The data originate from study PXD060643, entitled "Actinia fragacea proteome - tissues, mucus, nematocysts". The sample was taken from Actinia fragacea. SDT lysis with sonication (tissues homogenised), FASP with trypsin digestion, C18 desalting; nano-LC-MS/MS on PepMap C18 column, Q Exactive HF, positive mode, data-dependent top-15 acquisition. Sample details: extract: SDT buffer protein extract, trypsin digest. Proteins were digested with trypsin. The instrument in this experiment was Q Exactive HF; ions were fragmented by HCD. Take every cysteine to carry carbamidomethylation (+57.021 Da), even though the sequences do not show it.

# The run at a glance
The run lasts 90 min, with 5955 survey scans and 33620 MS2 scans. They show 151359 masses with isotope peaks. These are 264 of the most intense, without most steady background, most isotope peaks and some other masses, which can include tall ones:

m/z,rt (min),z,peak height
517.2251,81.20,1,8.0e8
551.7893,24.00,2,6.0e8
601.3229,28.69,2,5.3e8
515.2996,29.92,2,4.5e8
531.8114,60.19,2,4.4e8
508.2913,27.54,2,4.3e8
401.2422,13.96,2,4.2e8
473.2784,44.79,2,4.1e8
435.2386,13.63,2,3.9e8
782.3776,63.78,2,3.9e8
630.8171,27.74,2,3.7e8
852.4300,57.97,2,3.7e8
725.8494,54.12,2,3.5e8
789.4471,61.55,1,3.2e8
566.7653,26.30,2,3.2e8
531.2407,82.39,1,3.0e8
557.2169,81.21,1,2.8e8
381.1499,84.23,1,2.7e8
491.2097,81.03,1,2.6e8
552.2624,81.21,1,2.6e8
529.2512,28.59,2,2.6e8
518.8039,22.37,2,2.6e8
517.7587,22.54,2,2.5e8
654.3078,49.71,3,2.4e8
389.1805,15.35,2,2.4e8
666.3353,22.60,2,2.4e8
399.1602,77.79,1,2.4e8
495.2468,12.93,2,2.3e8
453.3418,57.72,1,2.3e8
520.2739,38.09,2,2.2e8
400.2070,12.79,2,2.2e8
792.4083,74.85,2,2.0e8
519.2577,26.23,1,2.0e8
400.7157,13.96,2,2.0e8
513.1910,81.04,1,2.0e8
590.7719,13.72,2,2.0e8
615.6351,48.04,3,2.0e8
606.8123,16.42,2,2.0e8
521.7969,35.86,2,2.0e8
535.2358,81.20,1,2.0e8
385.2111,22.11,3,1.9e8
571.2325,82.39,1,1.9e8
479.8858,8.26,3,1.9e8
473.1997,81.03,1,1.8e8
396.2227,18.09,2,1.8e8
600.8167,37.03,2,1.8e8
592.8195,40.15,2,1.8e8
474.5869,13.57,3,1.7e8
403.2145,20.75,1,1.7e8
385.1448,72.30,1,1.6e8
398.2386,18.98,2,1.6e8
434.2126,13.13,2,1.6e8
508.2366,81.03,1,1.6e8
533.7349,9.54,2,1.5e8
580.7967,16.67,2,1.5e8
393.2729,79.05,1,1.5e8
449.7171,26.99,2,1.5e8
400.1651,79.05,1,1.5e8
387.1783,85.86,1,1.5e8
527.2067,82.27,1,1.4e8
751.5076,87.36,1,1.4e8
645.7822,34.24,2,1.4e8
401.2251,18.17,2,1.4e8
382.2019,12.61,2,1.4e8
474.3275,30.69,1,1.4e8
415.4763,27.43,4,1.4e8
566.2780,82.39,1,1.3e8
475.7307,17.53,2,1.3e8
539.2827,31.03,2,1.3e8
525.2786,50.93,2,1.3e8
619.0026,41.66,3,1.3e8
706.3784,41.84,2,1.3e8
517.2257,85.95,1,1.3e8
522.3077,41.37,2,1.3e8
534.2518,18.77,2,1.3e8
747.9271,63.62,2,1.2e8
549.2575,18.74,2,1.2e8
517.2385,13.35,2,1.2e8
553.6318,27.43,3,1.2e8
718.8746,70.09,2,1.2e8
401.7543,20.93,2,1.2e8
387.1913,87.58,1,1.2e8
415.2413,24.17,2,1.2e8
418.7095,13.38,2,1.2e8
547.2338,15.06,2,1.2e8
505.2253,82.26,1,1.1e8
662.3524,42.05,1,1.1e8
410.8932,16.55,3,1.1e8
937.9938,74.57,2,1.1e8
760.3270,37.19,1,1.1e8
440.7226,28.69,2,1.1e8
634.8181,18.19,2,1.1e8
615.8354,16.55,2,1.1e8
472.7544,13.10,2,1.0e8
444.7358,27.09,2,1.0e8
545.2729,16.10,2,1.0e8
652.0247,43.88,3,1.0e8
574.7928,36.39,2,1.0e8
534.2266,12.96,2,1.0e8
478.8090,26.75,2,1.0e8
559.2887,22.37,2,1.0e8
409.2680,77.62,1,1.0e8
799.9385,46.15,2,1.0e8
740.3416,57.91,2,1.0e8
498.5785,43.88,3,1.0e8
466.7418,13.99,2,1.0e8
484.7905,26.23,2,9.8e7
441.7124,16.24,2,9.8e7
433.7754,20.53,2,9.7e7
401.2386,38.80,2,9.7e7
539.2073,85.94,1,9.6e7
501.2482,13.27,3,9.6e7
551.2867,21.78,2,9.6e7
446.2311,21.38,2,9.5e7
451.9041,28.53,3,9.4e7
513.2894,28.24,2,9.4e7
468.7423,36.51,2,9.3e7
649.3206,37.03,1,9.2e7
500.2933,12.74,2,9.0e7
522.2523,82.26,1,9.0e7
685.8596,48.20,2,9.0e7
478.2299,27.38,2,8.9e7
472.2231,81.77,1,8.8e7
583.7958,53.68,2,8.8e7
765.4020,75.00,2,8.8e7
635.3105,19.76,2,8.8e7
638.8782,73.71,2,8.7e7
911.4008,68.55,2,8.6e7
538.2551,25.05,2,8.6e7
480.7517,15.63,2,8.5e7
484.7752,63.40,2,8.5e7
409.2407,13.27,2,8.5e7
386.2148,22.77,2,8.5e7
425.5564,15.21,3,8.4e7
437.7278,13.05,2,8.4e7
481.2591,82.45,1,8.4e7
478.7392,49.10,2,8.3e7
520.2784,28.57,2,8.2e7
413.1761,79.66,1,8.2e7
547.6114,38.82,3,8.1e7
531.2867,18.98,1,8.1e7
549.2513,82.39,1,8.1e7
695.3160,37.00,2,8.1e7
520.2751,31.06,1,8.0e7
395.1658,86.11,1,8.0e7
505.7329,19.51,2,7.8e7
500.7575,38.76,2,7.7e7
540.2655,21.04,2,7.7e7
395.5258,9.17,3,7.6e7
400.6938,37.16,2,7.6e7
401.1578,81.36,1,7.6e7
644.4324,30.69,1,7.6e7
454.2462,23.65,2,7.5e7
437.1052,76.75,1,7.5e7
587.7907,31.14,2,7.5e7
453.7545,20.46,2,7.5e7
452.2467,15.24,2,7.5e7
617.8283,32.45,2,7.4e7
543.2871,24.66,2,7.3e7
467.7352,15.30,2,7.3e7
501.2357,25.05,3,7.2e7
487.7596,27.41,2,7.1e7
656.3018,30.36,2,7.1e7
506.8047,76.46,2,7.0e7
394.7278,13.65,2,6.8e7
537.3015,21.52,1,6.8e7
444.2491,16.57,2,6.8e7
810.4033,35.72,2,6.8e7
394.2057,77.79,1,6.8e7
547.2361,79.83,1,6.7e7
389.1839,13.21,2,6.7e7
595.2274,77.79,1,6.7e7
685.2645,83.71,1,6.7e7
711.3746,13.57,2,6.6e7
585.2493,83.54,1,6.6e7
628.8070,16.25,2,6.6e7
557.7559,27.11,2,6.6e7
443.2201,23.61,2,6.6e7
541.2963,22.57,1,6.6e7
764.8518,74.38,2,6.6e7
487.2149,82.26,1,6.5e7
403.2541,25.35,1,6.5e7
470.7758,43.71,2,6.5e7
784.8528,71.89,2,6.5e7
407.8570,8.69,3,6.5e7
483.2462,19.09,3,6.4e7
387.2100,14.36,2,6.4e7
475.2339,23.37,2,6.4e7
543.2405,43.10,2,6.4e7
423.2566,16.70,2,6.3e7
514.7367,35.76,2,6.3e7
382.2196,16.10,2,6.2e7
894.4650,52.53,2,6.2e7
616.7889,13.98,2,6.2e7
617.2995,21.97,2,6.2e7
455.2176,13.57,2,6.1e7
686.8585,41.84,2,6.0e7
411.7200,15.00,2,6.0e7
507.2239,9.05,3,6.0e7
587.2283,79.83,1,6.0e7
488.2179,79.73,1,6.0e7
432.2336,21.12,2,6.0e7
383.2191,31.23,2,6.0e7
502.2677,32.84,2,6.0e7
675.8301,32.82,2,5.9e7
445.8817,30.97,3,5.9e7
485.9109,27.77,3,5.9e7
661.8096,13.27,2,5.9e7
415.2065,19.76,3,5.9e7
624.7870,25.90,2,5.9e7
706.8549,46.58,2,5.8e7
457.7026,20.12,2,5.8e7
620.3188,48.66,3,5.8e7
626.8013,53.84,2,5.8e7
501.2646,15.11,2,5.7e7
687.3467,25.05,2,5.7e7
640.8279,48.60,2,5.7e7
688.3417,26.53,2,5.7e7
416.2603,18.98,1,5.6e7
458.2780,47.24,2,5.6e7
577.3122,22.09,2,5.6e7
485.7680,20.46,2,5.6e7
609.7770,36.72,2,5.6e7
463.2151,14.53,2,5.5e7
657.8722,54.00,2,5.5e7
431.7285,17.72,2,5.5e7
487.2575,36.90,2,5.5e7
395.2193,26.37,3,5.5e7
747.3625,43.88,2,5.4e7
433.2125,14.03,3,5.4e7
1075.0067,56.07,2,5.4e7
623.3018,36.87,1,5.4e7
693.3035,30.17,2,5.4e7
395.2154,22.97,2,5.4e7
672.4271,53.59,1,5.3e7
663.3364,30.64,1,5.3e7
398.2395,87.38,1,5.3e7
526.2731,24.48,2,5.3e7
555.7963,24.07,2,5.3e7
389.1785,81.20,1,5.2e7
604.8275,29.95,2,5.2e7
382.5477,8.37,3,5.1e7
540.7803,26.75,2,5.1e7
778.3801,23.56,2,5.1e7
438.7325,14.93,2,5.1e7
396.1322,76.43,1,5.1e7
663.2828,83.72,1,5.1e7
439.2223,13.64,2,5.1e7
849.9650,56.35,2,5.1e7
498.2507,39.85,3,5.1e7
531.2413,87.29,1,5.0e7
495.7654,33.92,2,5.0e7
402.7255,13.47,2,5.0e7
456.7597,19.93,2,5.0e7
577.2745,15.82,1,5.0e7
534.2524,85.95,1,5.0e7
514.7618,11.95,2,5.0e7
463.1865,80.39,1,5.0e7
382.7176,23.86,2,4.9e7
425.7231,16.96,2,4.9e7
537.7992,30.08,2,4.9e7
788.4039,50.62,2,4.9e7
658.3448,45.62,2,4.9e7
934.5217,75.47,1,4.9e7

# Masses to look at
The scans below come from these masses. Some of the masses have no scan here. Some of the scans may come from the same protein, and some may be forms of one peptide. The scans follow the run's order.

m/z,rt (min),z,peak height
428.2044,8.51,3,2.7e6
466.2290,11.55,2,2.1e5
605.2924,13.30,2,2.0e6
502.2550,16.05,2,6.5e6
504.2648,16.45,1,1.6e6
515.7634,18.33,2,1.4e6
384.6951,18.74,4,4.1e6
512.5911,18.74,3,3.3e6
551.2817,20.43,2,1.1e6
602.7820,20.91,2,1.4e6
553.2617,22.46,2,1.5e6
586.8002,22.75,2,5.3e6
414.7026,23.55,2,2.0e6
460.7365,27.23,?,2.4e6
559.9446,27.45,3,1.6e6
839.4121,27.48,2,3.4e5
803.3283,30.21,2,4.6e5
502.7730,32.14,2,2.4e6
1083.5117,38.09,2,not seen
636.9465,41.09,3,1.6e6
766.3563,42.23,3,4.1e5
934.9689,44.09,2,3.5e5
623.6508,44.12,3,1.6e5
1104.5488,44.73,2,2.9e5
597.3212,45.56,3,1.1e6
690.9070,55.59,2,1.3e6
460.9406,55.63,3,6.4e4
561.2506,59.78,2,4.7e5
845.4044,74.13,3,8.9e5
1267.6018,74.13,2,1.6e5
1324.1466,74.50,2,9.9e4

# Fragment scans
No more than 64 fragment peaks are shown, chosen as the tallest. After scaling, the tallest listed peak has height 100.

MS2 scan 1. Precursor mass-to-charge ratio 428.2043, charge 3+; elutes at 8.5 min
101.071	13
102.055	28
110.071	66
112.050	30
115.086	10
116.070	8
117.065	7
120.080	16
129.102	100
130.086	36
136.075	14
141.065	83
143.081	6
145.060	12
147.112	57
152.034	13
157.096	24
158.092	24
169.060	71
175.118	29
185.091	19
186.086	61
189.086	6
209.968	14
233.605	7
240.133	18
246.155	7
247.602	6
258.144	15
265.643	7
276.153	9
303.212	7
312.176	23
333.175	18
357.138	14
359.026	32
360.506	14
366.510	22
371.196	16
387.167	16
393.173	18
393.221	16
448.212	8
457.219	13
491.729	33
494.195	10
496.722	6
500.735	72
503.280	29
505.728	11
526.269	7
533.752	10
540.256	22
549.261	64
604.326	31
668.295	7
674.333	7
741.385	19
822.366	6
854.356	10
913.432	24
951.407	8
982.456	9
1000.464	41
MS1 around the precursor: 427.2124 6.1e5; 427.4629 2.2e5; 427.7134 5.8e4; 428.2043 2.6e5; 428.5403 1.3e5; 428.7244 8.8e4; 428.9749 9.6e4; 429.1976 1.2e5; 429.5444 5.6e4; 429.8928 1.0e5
Best candidate: ANPSGDHTGLGEK
Confidence: almost certain
From: Vinculin (LOC116293823, A0A6P8HPZ5, Actinia tenebrosa)
Peaks accounted for: y1 (147.112), y2 (276.153), y3 (333.175), y5 (503.280), y6 (604.326), y7 (741.385), y7++ (371.196), y9 (913.432), y9++ (457.219), y10 (1000.464), y10++ (500.735), y11++ (549.261), y11+++ (366.510), b2 (186.086), y1-H2O (129.102), y1-NH3 (130.086), y2-H2O (258.144), y9-H2O++ (448.212), y10-H2O (982.456), y10-H2O++ (491.729), y11-H2O++ (540.256), b2-NH3 (169.060), a2 (158.092), internal SG-CO (117.065), internal SG (145.060), internal PS-CO (157.096), internal PS (185.091), internal PSGD (357.138), internal PSGDH (494.195), Imm-E (102.055), Imm-H (110.071)

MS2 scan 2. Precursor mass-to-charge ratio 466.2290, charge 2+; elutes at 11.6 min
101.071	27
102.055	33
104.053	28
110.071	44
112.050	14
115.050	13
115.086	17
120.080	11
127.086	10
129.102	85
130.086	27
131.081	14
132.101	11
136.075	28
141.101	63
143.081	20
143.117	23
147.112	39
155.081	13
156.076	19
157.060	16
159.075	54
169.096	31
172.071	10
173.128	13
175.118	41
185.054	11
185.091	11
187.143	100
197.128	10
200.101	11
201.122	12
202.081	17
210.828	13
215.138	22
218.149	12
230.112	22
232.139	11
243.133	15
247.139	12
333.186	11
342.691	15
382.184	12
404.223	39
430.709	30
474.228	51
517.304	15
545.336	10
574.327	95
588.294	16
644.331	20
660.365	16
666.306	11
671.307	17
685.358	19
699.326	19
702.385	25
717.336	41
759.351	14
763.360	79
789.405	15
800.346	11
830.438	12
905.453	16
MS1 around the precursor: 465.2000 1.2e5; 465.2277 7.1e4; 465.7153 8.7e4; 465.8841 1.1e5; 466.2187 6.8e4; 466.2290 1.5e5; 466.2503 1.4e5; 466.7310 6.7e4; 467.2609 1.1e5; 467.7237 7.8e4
Best candidate: APPTSEMAK
Confidence: almost certain
From: Piwi-like protein 1 (LOC116294737, A0A6P8HSQ4, Actinia tenebrosa)
Peaks accounted for: y1 (147.112), y2 (218.149), y6 (666.306), y7 (763.360), y7++ (382.184), y8++ (430.709), b2 (169.096), y1-H2O (129.102), y1-NH3 (130.086), y2-NH3 (201.122), a2 (141.101), Imm-E (102.055), Imm-M (104.053)

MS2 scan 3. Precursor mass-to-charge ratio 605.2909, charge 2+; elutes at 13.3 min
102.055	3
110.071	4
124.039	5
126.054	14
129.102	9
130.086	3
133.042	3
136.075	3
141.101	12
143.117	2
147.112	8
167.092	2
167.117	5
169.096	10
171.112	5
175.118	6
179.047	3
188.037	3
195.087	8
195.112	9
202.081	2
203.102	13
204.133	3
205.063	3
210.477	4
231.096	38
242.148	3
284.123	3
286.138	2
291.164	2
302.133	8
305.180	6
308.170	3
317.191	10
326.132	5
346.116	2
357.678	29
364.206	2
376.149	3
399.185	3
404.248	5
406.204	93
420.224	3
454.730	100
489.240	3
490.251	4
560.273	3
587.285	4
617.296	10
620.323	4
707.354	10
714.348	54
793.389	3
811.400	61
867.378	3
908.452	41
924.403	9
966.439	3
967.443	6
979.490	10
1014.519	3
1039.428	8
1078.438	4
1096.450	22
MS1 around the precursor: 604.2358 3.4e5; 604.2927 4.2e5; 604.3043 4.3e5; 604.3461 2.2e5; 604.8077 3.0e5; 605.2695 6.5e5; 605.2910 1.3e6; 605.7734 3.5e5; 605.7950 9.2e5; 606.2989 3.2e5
Best candidate: TEAPPPGAGDAAR
Confidence: highly likely
From: Piwi-like protein 1 (LOC116294737, A0A6P8HSQ4, Actinia tenebrosa)
Peaks accounted for: y1 (175.118), y3 (317.191), y5 (489.240), y6 (560.273), y7 (617.296), y8 (714.348), y8++ (357.678), y9 (811.400), y9++ (406.204), y10 (908.452), y10++ (454.730), y11 (979.490), y11++ (490.251), b2 (231.096), b3 (302.133), b4 (399.185), y9-H2O (793.389), b3-H2O (284.123), a2 (203.102), internal AP-CO (141.101), internal PP-CO (167.117), internal AP (169.096), internal PP (195.112), internal PPPGA (420.224), Imm-E (102.055)

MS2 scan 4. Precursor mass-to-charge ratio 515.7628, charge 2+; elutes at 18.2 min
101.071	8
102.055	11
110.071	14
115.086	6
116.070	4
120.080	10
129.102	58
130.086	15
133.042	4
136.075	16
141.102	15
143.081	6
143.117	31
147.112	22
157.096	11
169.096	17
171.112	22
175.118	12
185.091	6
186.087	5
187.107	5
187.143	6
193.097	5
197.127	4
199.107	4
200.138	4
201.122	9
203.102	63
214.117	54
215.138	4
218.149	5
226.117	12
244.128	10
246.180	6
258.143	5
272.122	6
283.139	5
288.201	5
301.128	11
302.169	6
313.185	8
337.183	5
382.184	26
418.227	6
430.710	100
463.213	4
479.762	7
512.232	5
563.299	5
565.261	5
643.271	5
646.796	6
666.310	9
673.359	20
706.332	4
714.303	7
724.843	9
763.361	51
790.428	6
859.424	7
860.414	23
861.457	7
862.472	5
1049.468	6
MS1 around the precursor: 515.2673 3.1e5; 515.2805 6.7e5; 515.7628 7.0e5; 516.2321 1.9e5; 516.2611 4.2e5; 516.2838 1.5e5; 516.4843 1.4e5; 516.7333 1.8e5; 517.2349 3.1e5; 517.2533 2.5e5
Compared with scan 2, this peptide measures about 99.07 Da heavier. The peaks in common include that scan's y1, y2, y6, y7, y7++ and y8++.
Best candidate: VAPPTSEMAK
Confidence: almost certain
From: Piwi-like protein 1 (LOC116294737, A0A6P8HSQ4, Actinia tenebrosa)
Peaks accounted for: y1 (147.112), y2 (218.149), y5 (565.261), y6 (666.310), y7 (763.361), y7++ (382.184), y8 (860.414), y8++ (430.710), b2 (171.112), y1-H2O (129.102), y1-NH3 (130.086), y2-H2O (200.138), y2-NH3 (201.122), a2 (143.117), internal PPTSE (512.232), internal PPTSEM (643.271), Imm-E (102.055)

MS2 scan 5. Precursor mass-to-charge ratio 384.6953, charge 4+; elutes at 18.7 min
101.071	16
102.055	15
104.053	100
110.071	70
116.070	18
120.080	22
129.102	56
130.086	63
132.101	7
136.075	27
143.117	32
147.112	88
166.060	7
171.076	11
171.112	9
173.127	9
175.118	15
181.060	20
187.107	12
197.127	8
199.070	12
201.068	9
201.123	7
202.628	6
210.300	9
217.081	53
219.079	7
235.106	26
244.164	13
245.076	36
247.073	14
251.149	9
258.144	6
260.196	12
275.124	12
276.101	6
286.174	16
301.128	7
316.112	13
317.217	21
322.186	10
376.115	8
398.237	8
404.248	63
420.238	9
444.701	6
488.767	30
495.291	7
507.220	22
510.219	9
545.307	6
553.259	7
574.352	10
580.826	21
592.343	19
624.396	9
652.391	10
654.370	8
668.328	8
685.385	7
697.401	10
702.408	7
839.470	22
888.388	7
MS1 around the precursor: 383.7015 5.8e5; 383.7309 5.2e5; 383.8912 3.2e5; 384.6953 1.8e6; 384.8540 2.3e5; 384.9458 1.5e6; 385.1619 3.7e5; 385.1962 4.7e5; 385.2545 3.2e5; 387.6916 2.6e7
Best candidate: MDEAIHHQGISGIK
Confidence: almost certain
From: Vinculin (LOC116293823, A0A6P8HPZ5, Actinia tenebrosa)
Peaks accounted for: y1 (147.112), y2 (260.196), y3 (317.217), y4 (404.248), y4++ (202.628), y6 (574.352), y7 (702.408), y8 (839.470), y8++ (420.238), y9++ (488.767), y10++ (545.307), y11++ (580.826), b2 (247.073), b3 (376.115), b9++ (510.219), y1-H2O (129.102), y1-NH3 (130.086), y7-NH3 (685.385), a2 (219.079), internal GI-CO (143.117), internal GI (171.112), internal IS-CO (173.127), internal IS (201.123), internal DE-CO (217.081), internal DE (245.076), internal IH (251.149), internal GIS (258.144), internal HH (275.124), internal DEA (316.112), internal AIH (322.186), Imm-Q (101.071), Imm-E (102.055), Imm-M (104.053), Imm-H (110.071)

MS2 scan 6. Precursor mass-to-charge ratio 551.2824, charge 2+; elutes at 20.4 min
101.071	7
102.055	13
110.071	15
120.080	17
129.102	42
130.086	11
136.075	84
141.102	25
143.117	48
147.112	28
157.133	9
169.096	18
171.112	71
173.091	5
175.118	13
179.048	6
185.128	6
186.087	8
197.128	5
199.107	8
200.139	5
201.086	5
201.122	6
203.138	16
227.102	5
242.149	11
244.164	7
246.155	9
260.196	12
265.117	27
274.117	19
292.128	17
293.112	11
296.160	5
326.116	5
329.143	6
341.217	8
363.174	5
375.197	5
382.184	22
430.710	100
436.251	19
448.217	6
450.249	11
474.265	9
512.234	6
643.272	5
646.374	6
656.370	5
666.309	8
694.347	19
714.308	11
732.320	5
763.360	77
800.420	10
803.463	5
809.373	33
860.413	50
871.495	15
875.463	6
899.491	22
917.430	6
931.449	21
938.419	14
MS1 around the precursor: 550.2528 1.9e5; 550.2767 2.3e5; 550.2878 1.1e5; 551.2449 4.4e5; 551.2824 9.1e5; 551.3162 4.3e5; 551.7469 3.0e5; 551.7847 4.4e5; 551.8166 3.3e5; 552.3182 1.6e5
Against scan 4, the neutral mass is about 71.04 Da heavier. Shared peaks include scan 4's y1, y6, y7, y7++, y8 and y8++. Moved by the same mass: scan 4's b2 to 242.149 (b3 here).
Best candidate: AVAPPTSEMAK
Confidence: almost certain
From: Piwi-like protein 1 (LOC116294737, A0A6P8HSQ4, Actinia tenebrosa)
Peaks accounted for: y1 (147.112), y6 (666.309), y7 (763.360), y7++ (382.184), y8 (860.413), y8++ (430.710), y9 (931.449), b2 (171.112), b3 (242.149), b5 (436.251), y1-H2O (129.102), y1-NH3 (130.086), y2-H2O (200.139), y2-NH3 (201.122), a2 (143.117), internal AP-CO (141.102), internal AP (169.096), internal PT (199.107), internal PPT (296.160), internal PPTSE (512.234), internal PPTSEM (643.272), Imm-E (102.055)

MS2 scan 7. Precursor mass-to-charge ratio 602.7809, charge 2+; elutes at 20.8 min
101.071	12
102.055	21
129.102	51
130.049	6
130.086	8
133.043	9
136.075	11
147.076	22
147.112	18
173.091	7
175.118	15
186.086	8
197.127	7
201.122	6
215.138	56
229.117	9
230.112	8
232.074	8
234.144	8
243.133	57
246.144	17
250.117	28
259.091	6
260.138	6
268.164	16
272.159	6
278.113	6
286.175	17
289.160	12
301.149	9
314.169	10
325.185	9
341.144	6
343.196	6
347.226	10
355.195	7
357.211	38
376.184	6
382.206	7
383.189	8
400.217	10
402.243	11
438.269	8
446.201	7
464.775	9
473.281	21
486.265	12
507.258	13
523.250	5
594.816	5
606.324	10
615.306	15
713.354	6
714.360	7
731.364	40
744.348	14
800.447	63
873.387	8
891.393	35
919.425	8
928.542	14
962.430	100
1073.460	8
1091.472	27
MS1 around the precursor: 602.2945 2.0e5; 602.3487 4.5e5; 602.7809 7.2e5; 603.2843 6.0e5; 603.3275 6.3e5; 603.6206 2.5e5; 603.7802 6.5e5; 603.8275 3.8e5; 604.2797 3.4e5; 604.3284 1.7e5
Best candidate: IEACEEAINR
Confidence: almost certain
From: Vinculin (LOC116293823, A0A6P8HPZ5, Actinia tenebrosa)
Peaks accounted for: y1 (175.118), y2 (289.160), y3 (402.243), y4 (473.281), y6 (731.364), y7 (891.393), y7++ (446.201), y8 (962.430), y9 (1091.472), b2 (243.133), b3 (314.169), y6-H2O (713.354), y7-H2O (873.387), y9-H2O (1073.460), a2 (215.138), a3 (286.175), internal AC (232.074), internal EE (259.091), Imm-E (102.055), Imm-C(cam) (133.043)

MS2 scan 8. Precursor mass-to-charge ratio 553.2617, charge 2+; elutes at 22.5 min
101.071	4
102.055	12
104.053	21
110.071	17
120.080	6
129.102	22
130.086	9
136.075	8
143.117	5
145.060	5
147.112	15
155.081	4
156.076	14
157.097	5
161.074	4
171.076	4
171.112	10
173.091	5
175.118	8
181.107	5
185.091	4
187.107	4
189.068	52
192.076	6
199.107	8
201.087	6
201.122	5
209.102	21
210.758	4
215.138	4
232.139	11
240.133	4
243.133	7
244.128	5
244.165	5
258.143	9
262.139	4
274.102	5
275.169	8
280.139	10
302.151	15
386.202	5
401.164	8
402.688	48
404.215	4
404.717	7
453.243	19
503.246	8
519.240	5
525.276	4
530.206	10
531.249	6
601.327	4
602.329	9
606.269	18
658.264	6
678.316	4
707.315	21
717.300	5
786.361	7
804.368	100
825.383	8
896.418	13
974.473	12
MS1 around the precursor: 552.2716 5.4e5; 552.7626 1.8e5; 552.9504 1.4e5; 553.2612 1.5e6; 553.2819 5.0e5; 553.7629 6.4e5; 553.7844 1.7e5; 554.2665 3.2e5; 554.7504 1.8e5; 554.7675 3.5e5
Best candidate: MGLPTSDEQK
Confidence: almost certain
From: Nuclear migration protein nudC (LOC116291333, A0A6P8HF53, Actinia tenebrosa)
Peaks accounted for: y1 (147.112), y2 (275.169), y3 (404.215), y4 (519.240), y5 (606.269), y6 (707.315), y7 (804.368), y7++ (402.688), y9 (974.473), b2 (189.068), b3 (302.151), y1-H2O (129.102), y1-NH3 (130.086), y2-NH3 (258.143), y3-H2O (386.202), y7-H2O (786.361), a2 (161.074), internal GL-CO (143.117), internal GL (171.112), internal PT (199.107), internal PTSD (401.164), internal PTSDE (530.206), internal PTSDEQ (658.264), Imm-Q (101.071), Imm-E (102.055), Imm-M (104.053)

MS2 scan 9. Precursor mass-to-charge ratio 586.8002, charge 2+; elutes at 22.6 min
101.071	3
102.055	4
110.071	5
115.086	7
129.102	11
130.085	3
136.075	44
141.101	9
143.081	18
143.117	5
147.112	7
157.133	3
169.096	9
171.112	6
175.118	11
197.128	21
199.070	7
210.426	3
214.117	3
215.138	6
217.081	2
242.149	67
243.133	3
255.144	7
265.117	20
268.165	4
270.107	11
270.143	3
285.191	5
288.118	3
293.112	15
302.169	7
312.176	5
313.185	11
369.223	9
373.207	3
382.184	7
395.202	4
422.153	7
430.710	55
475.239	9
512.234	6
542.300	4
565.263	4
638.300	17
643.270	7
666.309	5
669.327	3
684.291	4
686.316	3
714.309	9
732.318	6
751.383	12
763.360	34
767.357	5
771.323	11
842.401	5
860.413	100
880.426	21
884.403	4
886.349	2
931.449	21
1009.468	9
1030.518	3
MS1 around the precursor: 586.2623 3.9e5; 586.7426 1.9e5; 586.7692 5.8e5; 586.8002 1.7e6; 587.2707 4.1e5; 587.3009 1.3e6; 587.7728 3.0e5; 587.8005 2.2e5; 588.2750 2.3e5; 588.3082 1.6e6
Compared with scan 6, this peptide measures about 71.04 Da heavier. The peaks in common include scan 6's y1, y6, y7, y7++, y8, y8++ and y9. Shifted by that mass: scan 6's b2 to 242.149 (b3 here), b3 to 313.185 (b4 here).
Best candidate: AAVAPPTSEMAK
Confidence: almost certain
From: Piwi-like protein 1 (LOC116294737, A0A6P8HSQ4, Actinia tenebrosa)
Peaks accounted for: y1 (147.112), y5 (565.263), y6 (666.309), y7 (763.360), y7++ (382.184), y8 (860.413), y8++ (430.710), y9 (931.449), y10 (1030.518), b2 (143.081), b3 (242.149), b4 (313.185), y1-H2O (129.102), y1-NH3 (130.085), y8-H2O (842.401), a2 (115.086), a4 (285.191), internal AP-CO (141.101), internal AV-CO (143.117), internal AP (169.096), internal AV (171.112), internal SE-H2O (199.070), internal SE (217.081), internal VAP (268.165), internal PPTSE (512.234), internal PPTSEM (643.270), Imm-E (102.055)

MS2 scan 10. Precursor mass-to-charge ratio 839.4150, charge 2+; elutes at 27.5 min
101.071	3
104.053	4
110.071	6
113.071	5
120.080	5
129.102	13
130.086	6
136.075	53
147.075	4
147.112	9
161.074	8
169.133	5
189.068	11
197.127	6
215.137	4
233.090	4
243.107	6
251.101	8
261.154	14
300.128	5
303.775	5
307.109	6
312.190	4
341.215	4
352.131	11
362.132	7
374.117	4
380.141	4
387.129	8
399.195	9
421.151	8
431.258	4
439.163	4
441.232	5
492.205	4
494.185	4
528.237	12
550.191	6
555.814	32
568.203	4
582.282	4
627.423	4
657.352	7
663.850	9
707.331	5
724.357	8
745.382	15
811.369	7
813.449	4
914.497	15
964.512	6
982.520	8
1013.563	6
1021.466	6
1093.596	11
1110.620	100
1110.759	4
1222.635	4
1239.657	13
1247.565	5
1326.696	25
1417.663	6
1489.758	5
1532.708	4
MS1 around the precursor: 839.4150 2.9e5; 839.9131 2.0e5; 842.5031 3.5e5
Best candidate: GMYSEPVTRPEGLNK
Confidence: almost certain
From: Piwi-like protein 1 (LOC116294737, A0A6P8HSQ4, Actinia tenebrosa)
Peaks accounted for: y1 (147.112), y2 (261.154), y4 (431.258), y6 (657.352), y7 (813.449), y8 (914.497), y9 (1013.563), y10 (1110.620), y10++ (555.814), y11 (1239.657), y12 (1326.696), y12++ (663.850), y13 (1489.758), y13++ (745.382), b2 (189.068), b3 (352.131), b4 (439.163), b5 (568.203), b9 (1021.466), b11 (1247.565), b13 (1417.663), y1-H2O (129.102), y1-NH3 (130.086), y10-NH3 (1093.596), y11-NH3 (1222.635), b4-H2O (421.151), b5-H2O (550.191), a2 (161.074), internal PV-CO (169.133), internal PV (197.127), internal YS-H2O (233.090), internal YS (251.101), internal YSE-H2O (362.132), internal YSE (380.141), Imm-M (104.053), Imm-Y (136.075)

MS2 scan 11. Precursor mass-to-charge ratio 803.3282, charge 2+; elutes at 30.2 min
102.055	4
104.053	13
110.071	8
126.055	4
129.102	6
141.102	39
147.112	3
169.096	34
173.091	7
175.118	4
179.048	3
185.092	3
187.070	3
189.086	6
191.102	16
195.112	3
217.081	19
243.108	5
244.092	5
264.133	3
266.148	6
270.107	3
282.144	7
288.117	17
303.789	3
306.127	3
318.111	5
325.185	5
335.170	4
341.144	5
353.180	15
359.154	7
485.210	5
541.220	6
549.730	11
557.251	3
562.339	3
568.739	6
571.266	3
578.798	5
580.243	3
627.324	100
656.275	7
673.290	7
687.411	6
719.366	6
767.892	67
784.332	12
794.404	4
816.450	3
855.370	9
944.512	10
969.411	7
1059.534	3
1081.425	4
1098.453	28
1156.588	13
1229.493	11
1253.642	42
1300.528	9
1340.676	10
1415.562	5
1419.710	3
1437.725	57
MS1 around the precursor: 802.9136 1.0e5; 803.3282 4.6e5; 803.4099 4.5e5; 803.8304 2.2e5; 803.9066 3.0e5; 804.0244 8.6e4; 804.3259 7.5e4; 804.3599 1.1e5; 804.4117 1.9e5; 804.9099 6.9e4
Best candidate: AGNFEHQANEMADTA
Confidence: almost certain
From: Vinculin (LOC116293823, A0A6P8HPZ5, Actinia tenebrosa)
Peaks accounted for: y2 (191.102), y3 (306.127), b3 (243.108), b6 (656.275), b7 (784.332), b8 (855.370), b9 (969.411), b9++ (485.210), b10 (1098.453), b10++ (549.730), b11 (1229.493), b12 (1300.528), b13 (1415.562), y2-H2O (173.091), y3-H2O (288.117), y4-H2O (359.154), b10-NH3 (1081.425), b10-NH3++ (541.220), internal MAD (318.111), Imm-E (102.055), Imm-M (104.053), Imm-H (110.071)

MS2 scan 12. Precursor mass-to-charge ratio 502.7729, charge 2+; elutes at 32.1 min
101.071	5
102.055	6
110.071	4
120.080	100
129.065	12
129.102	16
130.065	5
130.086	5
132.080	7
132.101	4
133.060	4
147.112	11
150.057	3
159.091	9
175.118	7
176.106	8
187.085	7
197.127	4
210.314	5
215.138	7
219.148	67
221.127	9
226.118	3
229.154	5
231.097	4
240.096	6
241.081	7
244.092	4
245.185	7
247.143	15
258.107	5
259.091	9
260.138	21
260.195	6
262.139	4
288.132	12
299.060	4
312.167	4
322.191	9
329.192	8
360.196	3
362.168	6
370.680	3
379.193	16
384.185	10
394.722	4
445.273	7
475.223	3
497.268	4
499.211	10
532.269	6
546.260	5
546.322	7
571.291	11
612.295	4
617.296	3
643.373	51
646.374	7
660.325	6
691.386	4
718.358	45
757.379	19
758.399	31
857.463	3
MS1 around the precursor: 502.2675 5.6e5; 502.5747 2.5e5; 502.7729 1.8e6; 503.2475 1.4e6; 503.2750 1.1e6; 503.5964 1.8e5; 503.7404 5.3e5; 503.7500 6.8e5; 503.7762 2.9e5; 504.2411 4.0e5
Best candidate: FVDPTGQIK
Confidence: almost certain
From: Vinculin (LOC116293823, A0A6P8HPZ5, Actinia tenebrosa)
Peaks accounted for: y1 (147.112), y2 (260.195), y4 (445.273), y5 (546.322), y6 (643.373), y6++ (322.191), y7 (758.399), y8 (857.463), b2 (247.143), b3 (362.168), y1-H2O (129.102), y1-NH3 (130.086), a2 (219.148), internal PTGQ (384.185), internal PTGQI (497.268), Imm-Q (101.071), Imm-F (120.080)

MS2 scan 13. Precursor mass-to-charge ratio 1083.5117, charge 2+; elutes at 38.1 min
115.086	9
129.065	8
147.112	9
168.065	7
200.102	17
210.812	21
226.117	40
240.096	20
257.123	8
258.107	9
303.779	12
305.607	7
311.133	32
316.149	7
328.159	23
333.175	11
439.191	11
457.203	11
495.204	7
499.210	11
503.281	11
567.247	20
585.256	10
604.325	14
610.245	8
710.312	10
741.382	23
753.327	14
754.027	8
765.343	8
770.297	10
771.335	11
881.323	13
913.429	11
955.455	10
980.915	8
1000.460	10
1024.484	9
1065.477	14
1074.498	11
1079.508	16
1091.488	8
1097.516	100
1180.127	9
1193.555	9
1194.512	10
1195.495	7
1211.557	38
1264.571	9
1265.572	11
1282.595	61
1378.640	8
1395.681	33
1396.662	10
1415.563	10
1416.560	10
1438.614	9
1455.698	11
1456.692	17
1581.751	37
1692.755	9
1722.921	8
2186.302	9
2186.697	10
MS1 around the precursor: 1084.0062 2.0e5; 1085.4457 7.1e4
Against scan 1, this peptide measures about 883.42 Da heavier. Shared peaks include that scan's y1, y3, y5, y6, y7, y9 and y10.
Best candidate: EQAQQWLANPSGDHTGLGEK
Confidence: almost certain
From: Vinculin (LOC116293823, A0A6P8HPZ5, Actinia tenebrosa)
Peaks accounted for: y1 (147.112), y3 (333.175), y5 (503.281), y6 (604.325), y7 (741.382), y9 (913.429), y10 (1000.460), y11 (1097.516), y12 (1211.557), y13 (1282.595), y14 (1395.681), y15 (1581.751), b2 (258.107), b4 (457.203), b5 (585.256), b6 (771.335), b8 (955.455), y3-NH3 (316.149), y11-H2O (1079.508), y12-H2O (1193.555), y13-H2O (1264.571), y13-NH3 (1265.572), y14-NH3 (1378.640), b2-H2O (240.096), b3-H2O (311.133), b4-H2O (439.191), b5-H2O (567.247), b6-H2O (753.327), p-H2O++ (1074.498), internal QA (200.102), internal QQ (257.123), internal QAQ (328.159)

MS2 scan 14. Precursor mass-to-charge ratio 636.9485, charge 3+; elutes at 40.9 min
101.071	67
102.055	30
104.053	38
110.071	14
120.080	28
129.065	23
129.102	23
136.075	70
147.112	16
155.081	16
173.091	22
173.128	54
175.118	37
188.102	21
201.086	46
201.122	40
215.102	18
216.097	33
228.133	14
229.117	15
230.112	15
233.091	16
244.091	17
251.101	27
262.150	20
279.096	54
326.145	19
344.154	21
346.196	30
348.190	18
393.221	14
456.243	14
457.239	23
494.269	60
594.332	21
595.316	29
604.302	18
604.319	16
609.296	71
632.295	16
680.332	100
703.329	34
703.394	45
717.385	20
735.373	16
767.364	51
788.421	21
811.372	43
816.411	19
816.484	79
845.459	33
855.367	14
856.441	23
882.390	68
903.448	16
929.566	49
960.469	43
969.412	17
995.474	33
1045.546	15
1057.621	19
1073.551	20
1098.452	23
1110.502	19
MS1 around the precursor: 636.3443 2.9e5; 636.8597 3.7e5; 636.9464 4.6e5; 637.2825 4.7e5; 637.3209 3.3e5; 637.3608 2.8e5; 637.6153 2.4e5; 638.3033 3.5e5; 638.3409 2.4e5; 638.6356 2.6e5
Compared with scan 11, this peptide measures about 303.18 Da heavier. The peaks in common include that scan's b8, b9 and b10. Moved by the same mass: scan 11's y3 to 609.296 (y5 here).
Best candidate: AGNFEHQANEMADTAFR
Confidence: almost certain
From: Vinculin (LOC116293823, A0A6P8HPZ5, Actinia tenebrosa)
Peaks accounted for: y1 (175.118), y3 (393.221), y4 (494.269), y5 (609.296), y6 (680.332), y7 (811.372), b2 (129.065), b8 (855.367), b9 (969.412), b10 (1098.452), a2 (101.071), Imm-E (102.055), Imm-M (104.053), Imm-H (110.071), Imm-F (120.080)

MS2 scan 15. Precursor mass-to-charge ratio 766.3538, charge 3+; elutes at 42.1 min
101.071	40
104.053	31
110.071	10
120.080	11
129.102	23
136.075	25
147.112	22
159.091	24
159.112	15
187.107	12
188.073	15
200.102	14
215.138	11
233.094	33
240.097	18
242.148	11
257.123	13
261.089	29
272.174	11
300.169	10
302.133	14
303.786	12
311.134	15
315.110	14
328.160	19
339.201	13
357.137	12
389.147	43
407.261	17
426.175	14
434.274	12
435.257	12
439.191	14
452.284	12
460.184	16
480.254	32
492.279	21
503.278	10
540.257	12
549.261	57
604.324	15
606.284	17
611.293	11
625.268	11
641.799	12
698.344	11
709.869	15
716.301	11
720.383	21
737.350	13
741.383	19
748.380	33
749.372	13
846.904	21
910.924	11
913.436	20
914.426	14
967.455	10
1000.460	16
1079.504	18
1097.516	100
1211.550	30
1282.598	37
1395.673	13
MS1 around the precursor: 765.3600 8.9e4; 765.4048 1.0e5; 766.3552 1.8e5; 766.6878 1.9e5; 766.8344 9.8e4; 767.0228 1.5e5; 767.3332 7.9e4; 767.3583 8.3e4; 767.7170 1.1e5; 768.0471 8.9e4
Compared with scan 13, the neutral mass is about 131.03 Da heavier. Shared peaks include scan 13's y6, y7, y9, y10, y11, y12, y13 and y14. Shifted by that mass: scan 13's b2 to 389.147 (b3 here), b5 to 716.301 (b6 here).
Best candidate: MEQAQQWLANPSGDHTGLGEK
Confidence: almost certain
From: Vinculin (LOC116293823, A0A6P8HPZ5, Actinia tenebrosa)
Peaks accounted for: y1 (147.112), y5 (503.278), y6 (604.324), y7 (741.383), y9 (913.436), y10 (1000.460), y11 (1097.516), y11++ (549.261), y12 (1211.550), y12++ (606.284), y13 (1282.598), y13++ (641.799), y14 (1395.673), y14++ (698.344), b2 (261.089), b3 (389.147), b4 (460.184), b6 (716.301), y1-H2O (129.102), y11-H2O (1079.504), y11-H2O++ (540.257), y16-NH3++ (846.904), y17-NH3++ (910.924), a2 (233.094), internal QA (200.102), internal QQ (257.123), internal WL-CO (272.174), internal WL (300.169), internal QAQ (328.160), internal PSGD (357.137), Imm-Q (101.071), Imm-M (104.053), Imm-H (110.071), Imm-W (159.091)

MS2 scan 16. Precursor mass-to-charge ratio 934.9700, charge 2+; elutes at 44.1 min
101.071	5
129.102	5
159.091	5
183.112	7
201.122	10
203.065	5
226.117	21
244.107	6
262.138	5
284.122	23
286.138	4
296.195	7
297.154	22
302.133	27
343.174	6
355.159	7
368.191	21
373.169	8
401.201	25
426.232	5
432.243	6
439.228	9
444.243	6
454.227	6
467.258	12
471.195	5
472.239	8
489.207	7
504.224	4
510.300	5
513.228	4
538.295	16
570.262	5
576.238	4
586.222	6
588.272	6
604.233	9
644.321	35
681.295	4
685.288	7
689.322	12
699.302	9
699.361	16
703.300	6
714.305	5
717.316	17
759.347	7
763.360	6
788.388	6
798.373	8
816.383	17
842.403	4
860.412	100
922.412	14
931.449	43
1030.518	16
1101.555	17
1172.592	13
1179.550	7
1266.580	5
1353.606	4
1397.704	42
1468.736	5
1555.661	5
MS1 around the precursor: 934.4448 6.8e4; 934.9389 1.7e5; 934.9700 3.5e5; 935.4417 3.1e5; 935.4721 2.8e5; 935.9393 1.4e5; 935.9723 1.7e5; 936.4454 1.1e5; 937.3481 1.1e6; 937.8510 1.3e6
Relative to scan 9, this peptide measures about 696.34 Da heavier. Shared peaks include scan 9's y7, y8, y9 and y10.
Best candidate: DSVVAPQAAVAPPTSEMAK
Confidence: almost certain
From: Piwi-like protein 1 (LOC116294737, A0A6P8HSQ4, Actinia tenebrosa)
Peaks accounted for: y7 (763.360), y8 (860.412), y9 (931.449), y10 (1030.518), y11 (1101.555), y12 (1172.592), y14 (1397.704), y14++ (699.361), y15 (1468.736), b2 (203.065), b3 (302.133), b4 (401.201), b5 (472.239), y1-H2O (129.102), y2-NH3 (201.122), y8-H2O (842.403), b3-H2O (284.122), b5-H2O (454.227), a5 (444.243), internal PQ (226.117), internal PTS (286.138), internal APQ (297.154), internal APQA (368.191), internal PQAAV (467.258), internal PQAAVA (538.295), Imm-Q (101.071)

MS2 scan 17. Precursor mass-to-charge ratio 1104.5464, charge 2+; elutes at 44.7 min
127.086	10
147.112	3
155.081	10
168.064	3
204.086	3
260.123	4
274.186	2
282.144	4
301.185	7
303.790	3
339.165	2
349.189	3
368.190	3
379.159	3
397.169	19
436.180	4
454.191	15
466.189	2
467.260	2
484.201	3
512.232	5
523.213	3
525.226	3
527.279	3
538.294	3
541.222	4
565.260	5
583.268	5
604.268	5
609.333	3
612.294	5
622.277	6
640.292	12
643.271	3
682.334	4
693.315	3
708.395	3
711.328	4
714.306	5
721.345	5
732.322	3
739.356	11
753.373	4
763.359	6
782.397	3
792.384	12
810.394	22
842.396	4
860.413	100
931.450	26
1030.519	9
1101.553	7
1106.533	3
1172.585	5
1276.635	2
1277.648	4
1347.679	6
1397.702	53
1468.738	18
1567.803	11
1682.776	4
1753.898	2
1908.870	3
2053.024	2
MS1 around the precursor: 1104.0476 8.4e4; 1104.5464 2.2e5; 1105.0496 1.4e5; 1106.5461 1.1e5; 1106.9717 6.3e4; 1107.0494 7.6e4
Best candidate: GPPSDSVVAPQAAVAPPTSEMAK as its M+1 isotope
Confidence: almost certain
From: Piwi-like protein 1 (LOC116294737, A0A6P8HSQ4, Actinia tenebrosa)
Peaks accounted for: y1 (147.112), y3 (349.189), y5 (565.260), y7 (763.359), y8 (860.413), y9 (931.450), y10 (1030.519), y11 (1101.553), y12 (1172.585), y14 (1397.702), y15 (1468.738), y16 (1567.803), y18 (1753.898), y21 (2053.024), b2 (155.081), b4 (339.165), b5 (454.191), b6 (541.222), b7 (640.292), b8 (739.356), b9 (810.394), b12 (1106.533), b14 (1276.635), b15 (1347.679), y8-H2O (842.396), b5-H2O (436.180), b6-H2O (523.213), b7-H2O (622.277), b8-H2O (721.345), b9-H2O (792.384), a2 (127.086), a7 (612.294), a9 (782.397), internal PPS (282.144), internal APQA (368.190), internal PPSD (397.169), internal PQAAV (467.260), internal PPSDS (484.201), internal PPTSE (512.232), internal PQAAVA (538.294), internal PPSDSV (583.268), internal PPTSEM (643.271), b14 isotope (1277.648)

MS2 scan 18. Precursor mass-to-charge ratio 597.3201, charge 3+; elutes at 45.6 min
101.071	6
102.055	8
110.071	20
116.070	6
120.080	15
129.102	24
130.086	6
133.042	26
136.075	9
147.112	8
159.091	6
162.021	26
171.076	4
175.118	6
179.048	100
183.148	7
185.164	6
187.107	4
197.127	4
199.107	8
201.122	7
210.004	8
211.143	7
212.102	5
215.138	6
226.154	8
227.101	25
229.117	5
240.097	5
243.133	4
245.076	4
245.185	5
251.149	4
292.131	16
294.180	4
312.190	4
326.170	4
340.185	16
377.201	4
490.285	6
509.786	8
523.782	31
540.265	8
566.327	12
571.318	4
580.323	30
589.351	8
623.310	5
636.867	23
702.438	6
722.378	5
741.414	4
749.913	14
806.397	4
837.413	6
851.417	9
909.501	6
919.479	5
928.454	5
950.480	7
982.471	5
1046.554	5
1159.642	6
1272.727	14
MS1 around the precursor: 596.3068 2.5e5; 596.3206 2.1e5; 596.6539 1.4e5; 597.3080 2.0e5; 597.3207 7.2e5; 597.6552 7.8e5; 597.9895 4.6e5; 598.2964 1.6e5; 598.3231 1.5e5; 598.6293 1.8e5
Best candidate: KPKPDETIHLLPELC
Confidence: almost certain
From: Piwi-like protein 1 (LOC116294737, A0A6P8HSQ4, Actinia tenebrosa)
Peaks accounted for: y1 (179.048), y2 (292.131), b2 (226.154), b5 (566.327), b8 (909.501), b9 (1046.554), b9++ (523.782), b10 (1159.642), b10++ (580.323), b11 (1272.727), b11++ (636.867), b13++ (749.913), b10-H2O++ (571.318), internal LP-CO (183.148), internal TI-H2O (197.127), internal PE-CO (199.107), internal LP (211.143), internal TI (215.138), internal PE (227.101), internal EL (243.133), internal DE (245.076), internal IH (251.149), internal LPE (340.185), Imm-E (102.055), Imm-H (110.071), Imm-C(cam) (133.042)

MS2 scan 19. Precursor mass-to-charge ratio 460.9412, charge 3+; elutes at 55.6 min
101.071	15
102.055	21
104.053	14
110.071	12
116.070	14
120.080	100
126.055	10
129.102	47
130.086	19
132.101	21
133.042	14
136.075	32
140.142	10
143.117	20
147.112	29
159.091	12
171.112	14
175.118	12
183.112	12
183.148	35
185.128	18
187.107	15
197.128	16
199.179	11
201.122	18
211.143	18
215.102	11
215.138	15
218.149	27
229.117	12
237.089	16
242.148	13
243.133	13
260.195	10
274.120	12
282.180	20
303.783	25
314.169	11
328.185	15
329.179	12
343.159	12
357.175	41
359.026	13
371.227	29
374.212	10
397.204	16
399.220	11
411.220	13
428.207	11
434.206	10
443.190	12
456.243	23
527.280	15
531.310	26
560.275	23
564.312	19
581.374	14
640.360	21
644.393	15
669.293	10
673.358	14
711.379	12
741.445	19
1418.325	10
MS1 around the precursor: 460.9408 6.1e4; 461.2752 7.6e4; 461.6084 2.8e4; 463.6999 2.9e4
Best candidate: IQDVIAPLAIEAK
Confidence: almost certain
From: Vinculin (LOC116293823, A0A6P8HPZ5, Actinia tenebrosa)
Peaks accounted for: y1 (147.112), y2 (218.149), y5 (531.310), y6 (644.393), y7 (741.445), y7++ (371.227), b2 (242.148), b3 (357.175), b4 (456.243), b6 (640.360), y1-H2O (129.102), y1-NH3 (130.086), y2-NH3 (201.122), a3 (329.179), internal IAP (282.180), internal AIE (314.169), internal DVI (328.185), internal QDV (343.159), internal DVIA (399.220), Imm-Q (101.071), Imm-E (102.055)

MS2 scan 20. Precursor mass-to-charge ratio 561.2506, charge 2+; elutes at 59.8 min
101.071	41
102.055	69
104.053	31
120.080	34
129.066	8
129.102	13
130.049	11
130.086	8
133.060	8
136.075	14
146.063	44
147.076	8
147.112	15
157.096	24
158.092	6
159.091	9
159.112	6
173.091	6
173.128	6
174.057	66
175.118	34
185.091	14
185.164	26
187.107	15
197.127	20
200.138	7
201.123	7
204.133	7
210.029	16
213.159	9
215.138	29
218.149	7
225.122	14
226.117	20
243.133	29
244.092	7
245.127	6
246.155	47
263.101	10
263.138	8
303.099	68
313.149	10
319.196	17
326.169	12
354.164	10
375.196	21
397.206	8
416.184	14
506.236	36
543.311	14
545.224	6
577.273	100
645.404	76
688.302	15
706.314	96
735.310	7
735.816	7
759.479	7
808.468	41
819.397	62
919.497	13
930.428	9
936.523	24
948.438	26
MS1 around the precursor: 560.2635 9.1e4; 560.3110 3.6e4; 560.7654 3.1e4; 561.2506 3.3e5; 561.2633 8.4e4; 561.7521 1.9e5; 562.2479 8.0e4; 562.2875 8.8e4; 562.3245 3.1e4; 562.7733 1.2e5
Best candidate: [+42.0106]-MELEAMEAR
Confidence: almost certain
From: Serine/threonine protein phosphatase 2A regulatory subunit (LOC116288369, A0A6P8HEK3, Actinia tenebrosa)
Peaks accounted for: y1 (175.118), y2 (246.155), y3 (375.196), y4 (506.236), y5 (577.273), y6 (706.314), y7 (819.397), y8 (948.438), b1 (174.057), b2 (303.099), b3 (416.184), b4 (545.224), y1-NH3 (158.092), y6-H2O (688.302), y8-H2O (930.428), a1 (146.063), internal EL-CO (215.138), internal EL-H2O (225.122), internal EL (243.133), Imm-E (102.055), Imm-M (104.053)

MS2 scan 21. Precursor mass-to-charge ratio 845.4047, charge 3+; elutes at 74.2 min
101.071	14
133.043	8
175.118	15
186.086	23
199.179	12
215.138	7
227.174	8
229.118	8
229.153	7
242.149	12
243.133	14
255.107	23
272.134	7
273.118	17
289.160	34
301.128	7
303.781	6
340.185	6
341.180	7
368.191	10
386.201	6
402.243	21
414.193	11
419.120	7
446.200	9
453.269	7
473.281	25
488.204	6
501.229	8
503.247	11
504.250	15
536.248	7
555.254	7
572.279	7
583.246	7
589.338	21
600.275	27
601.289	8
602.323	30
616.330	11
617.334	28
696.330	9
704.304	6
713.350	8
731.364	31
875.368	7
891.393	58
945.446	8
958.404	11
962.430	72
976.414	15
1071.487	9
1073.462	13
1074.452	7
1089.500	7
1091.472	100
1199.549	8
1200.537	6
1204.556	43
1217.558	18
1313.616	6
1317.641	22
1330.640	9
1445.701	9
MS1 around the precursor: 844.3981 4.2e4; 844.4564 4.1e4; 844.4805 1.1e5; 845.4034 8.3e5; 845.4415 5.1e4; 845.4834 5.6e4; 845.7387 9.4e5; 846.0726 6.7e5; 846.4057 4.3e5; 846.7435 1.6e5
Against scan 7, the neutral mass is about 1329.65 Da heavier. Recurring here: scan 7's y2, y3, y4, y6, y7, y7++, y8 and y9.
Best candidate: ANSIDSTADTLQLIEACEEAINR
Confidence: almost certain
From: Vinculin (LOC116293823, A0A6P8HPZ5, Actinia tenebrosa)
Peaks accounted for: y1 (175.118), y2 (289.160), y3 (402.243), y4 (473.281), y5 (602.323), y6 (731.364), y7 (891.393), y7++ (446.200), y8 (962.430), y9 (1091.472), y10 (1204.556), y11 (1317.641), y12 (1445.701), b2 (186.086), b3 (273.118), b4 (386.201), b5 (501.229), b9 (875.368), b10 (976.414), b11 (1089.500), b12 (1217.558), b13 (1330.640), y2-NH3 (272.134), y6-H2O (713.350), y9-H2O (1073.462), y9-NH3 (1074.452), b3-H2O (255.107), b4-H2O (368.191), b10-H2O (958.404), b11-H2O (1071.487), b12-H2O (1199.549), b12-NH3 (1200.537), b13-NH3 (1313.616), internal LI-CO (199.179), internal TL (215.138), internal LI (227.174), internal ID (229.118), internal LQ (242.149), internal IE (243.133), internal CEE (419.120), Imm-Q (101.071), Imm-C(cam) (133.043)

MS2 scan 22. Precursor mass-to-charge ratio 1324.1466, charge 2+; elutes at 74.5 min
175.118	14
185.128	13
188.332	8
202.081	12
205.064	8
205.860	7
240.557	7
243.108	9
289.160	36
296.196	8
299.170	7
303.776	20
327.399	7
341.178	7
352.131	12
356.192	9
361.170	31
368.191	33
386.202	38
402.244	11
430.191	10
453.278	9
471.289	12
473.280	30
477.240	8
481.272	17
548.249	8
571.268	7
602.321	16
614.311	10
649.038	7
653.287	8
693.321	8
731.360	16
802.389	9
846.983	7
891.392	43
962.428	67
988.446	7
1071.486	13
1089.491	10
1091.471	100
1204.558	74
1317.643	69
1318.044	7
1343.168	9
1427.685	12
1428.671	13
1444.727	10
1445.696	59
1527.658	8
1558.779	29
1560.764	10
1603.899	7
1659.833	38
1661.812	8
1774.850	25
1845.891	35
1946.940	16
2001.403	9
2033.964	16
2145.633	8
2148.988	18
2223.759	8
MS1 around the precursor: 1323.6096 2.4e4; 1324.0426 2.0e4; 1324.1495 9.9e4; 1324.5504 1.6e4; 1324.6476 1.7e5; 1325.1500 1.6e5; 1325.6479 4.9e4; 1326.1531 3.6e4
Against scan 21, this peptide measures about 113.09 Da heavier. Shared peaks include scan 21's y5, y6, y7, y8, y9, y10, y11 and y12. Moved by the same mass: that scan's b2 to 299.170 (b3 here), b3 to 386.202 (b4 here), b5 to 614.311 (b6 here), b9 to 988.446 (b10 here), b10 to 1089.491 (b11 here).
Best candidate: LANSIDSTADTLQLIEACEEAINR
Confidence: almost certain
From: Vinculin (LOC116293823, A0A6P8HPZ5, Actinia tenebrosa)
Peaks accounted for: y1 (175.118), y2 (289.160), y3 (402.244), y4 (473.280), y5 (602.321), y6 (731.360), y7 (891.392), y8 (962.428), y9 (1091.471), y10 (1204.558), y11 (1317.643), y12 (1445.696), y13 (1558.779), y14 (1659.833), y15 (1774.850), y16 (1845.891), y17 (1946.940), y18 (2033.964), y19 (2148.988), b2 (185.128), b3 (299.170), b4 (386.202), b6 (614.311), b8 (802.389), b10 (988.446), b11 (1089.491), y12-H2O (1427.685), y12-NH3 (1428.671), b4-H2O (368.191), b5-H2O (481.272), b11-H2O (1071.486), internal NS (202.081), internal NSID (430.191)

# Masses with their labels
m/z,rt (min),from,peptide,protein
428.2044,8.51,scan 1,ANPSGDHTGLGEK,Vinculin (A0A6P8HPZ5)
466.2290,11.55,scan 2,APPTSEMAK,Piwi-like protein 1 (A0A6P8HSQ4)
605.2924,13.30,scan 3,TEAPPPGAGDAAR,Piwi-like protein 1 (A0A6P8HSQ4)
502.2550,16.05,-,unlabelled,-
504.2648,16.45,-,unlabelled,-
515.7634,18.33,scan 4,VAPPTSEMAK,Piwi-like protein 1 (A0A6P8HSQ4)
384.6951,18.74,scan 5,MDEAIHHQGISGIK,Vinculin (A0A6P8HPZ5)
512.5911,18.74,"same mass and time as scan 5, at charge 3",MDEAIHHQGISGIK,Vinculin (A0A6P8HPZ5)
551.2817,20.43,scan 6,AVAPPTSEMAK,Piwi-like protein 1 (A0A6P8HSQ4)
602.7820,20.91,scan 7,IEACEEAINR,Vinculin (A0A6P8HPZ5)
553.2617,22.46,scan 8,MGLPTSDEQK,Nuclear migration protein nudC (A0A6P8HF53)
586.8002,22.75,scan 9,AAVAPPTSEMAK,Piwi-like protein 1 (A0A6P8HSQ4)
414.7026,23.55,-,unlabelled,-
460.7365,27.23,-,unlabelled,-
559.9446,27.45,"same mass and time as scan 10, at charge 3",GMYSEPVTRPEGLNK,Piwi-like protein 1 (A0A6P8HSQ4)
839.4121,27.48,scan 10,GMYSEPVTRPEGLNK,Piwi-like protein 1 (A0A6P8HSQ4)
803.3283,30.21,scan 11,AGNFEHQANEMADTA,Vinculin (A0A6P8HPZ5)
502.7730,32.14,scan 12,FVDPTGQIK,Vinculin (A0A6P8HPZ5)
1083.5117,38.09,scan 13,EQAQQWLANPSGDHTGLGEK,Vinculin (A0A6P8HPZ5)
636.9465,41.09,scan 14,AGNFEHQANEMADTAFR,Vinculin (A0A6P8HPZ5)
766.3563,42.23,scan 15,MEQAQQWLANPSGDHTGLGEK,Vinculin (A0A6P8HPZ5)
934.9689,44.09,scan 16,DSVVAPQAAVAPPTSEMAK,Piwi-like protein 1 (A0A6P8HSQ4)
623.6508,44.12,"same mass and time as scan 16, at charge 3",DSVVAPQAAVAPPTSEMAK,Piwi-like protein 1 (A0A6P8HSQ4)
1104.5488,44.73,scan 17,GPPSDSVVAPQAAVAPPTSEMAK as its M+1 isotope,Piwi-like protein 1 (A0A6P8HSQ4)
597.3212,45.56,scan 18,KPKPDETIHLLPELC,Piwi-like protein 1 (A0A6P8HSQ4)
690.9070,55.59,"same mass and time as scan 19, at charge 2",IQDVIAPLAIEAK,Vinculin (A0A6P8HPZ5)
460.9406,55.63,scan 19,IQDVIAPLAIEAK,Vinculin (A0A6P8HPZ5)
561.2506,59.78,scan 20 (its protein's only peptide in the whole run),[+42.0106]-MELEAMEAR,Serine/threonine protein phosphatase 2A regulatory subunit (A0A6P8HEK3) (rests on one peptide)
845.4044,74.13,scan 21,ANSIDSTADTLQLIEACEEAINR,Vinculin (A0A6P8HPZ5)
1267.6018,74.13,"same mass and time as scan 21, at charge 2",ANSIDSTADTLQLIEACEEAINR,Vinculin (A0A6P8HPZ5)
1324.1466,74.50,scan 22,LANSIDSTADTLQLIEACEEAINR,Vinculin (A0A6P8HPZ5)

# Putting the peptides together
- Scans 1, 5, 7, 11, 12, 13, 14, 15, 19, 21 and 22: 11 peptides of Vinculin (LOC116293823, A0A6P8HPZ5, Actinia tenebrosa). These scans cover residues 363-376, 386-406, 488-496, 519-535, 599-622 and 680-692 of its 970 residues.
- Scans 2, 3, 4, 6, 9, 10, 16, 17 and 18: 9 peptides of Piwi-like protein 1 (LOC116294737, A0A6P8HSQ4, Actinia tenebrosa). These scans cover residues 46-58, 76-98, 116-130 and 402-416 of its 899 residues.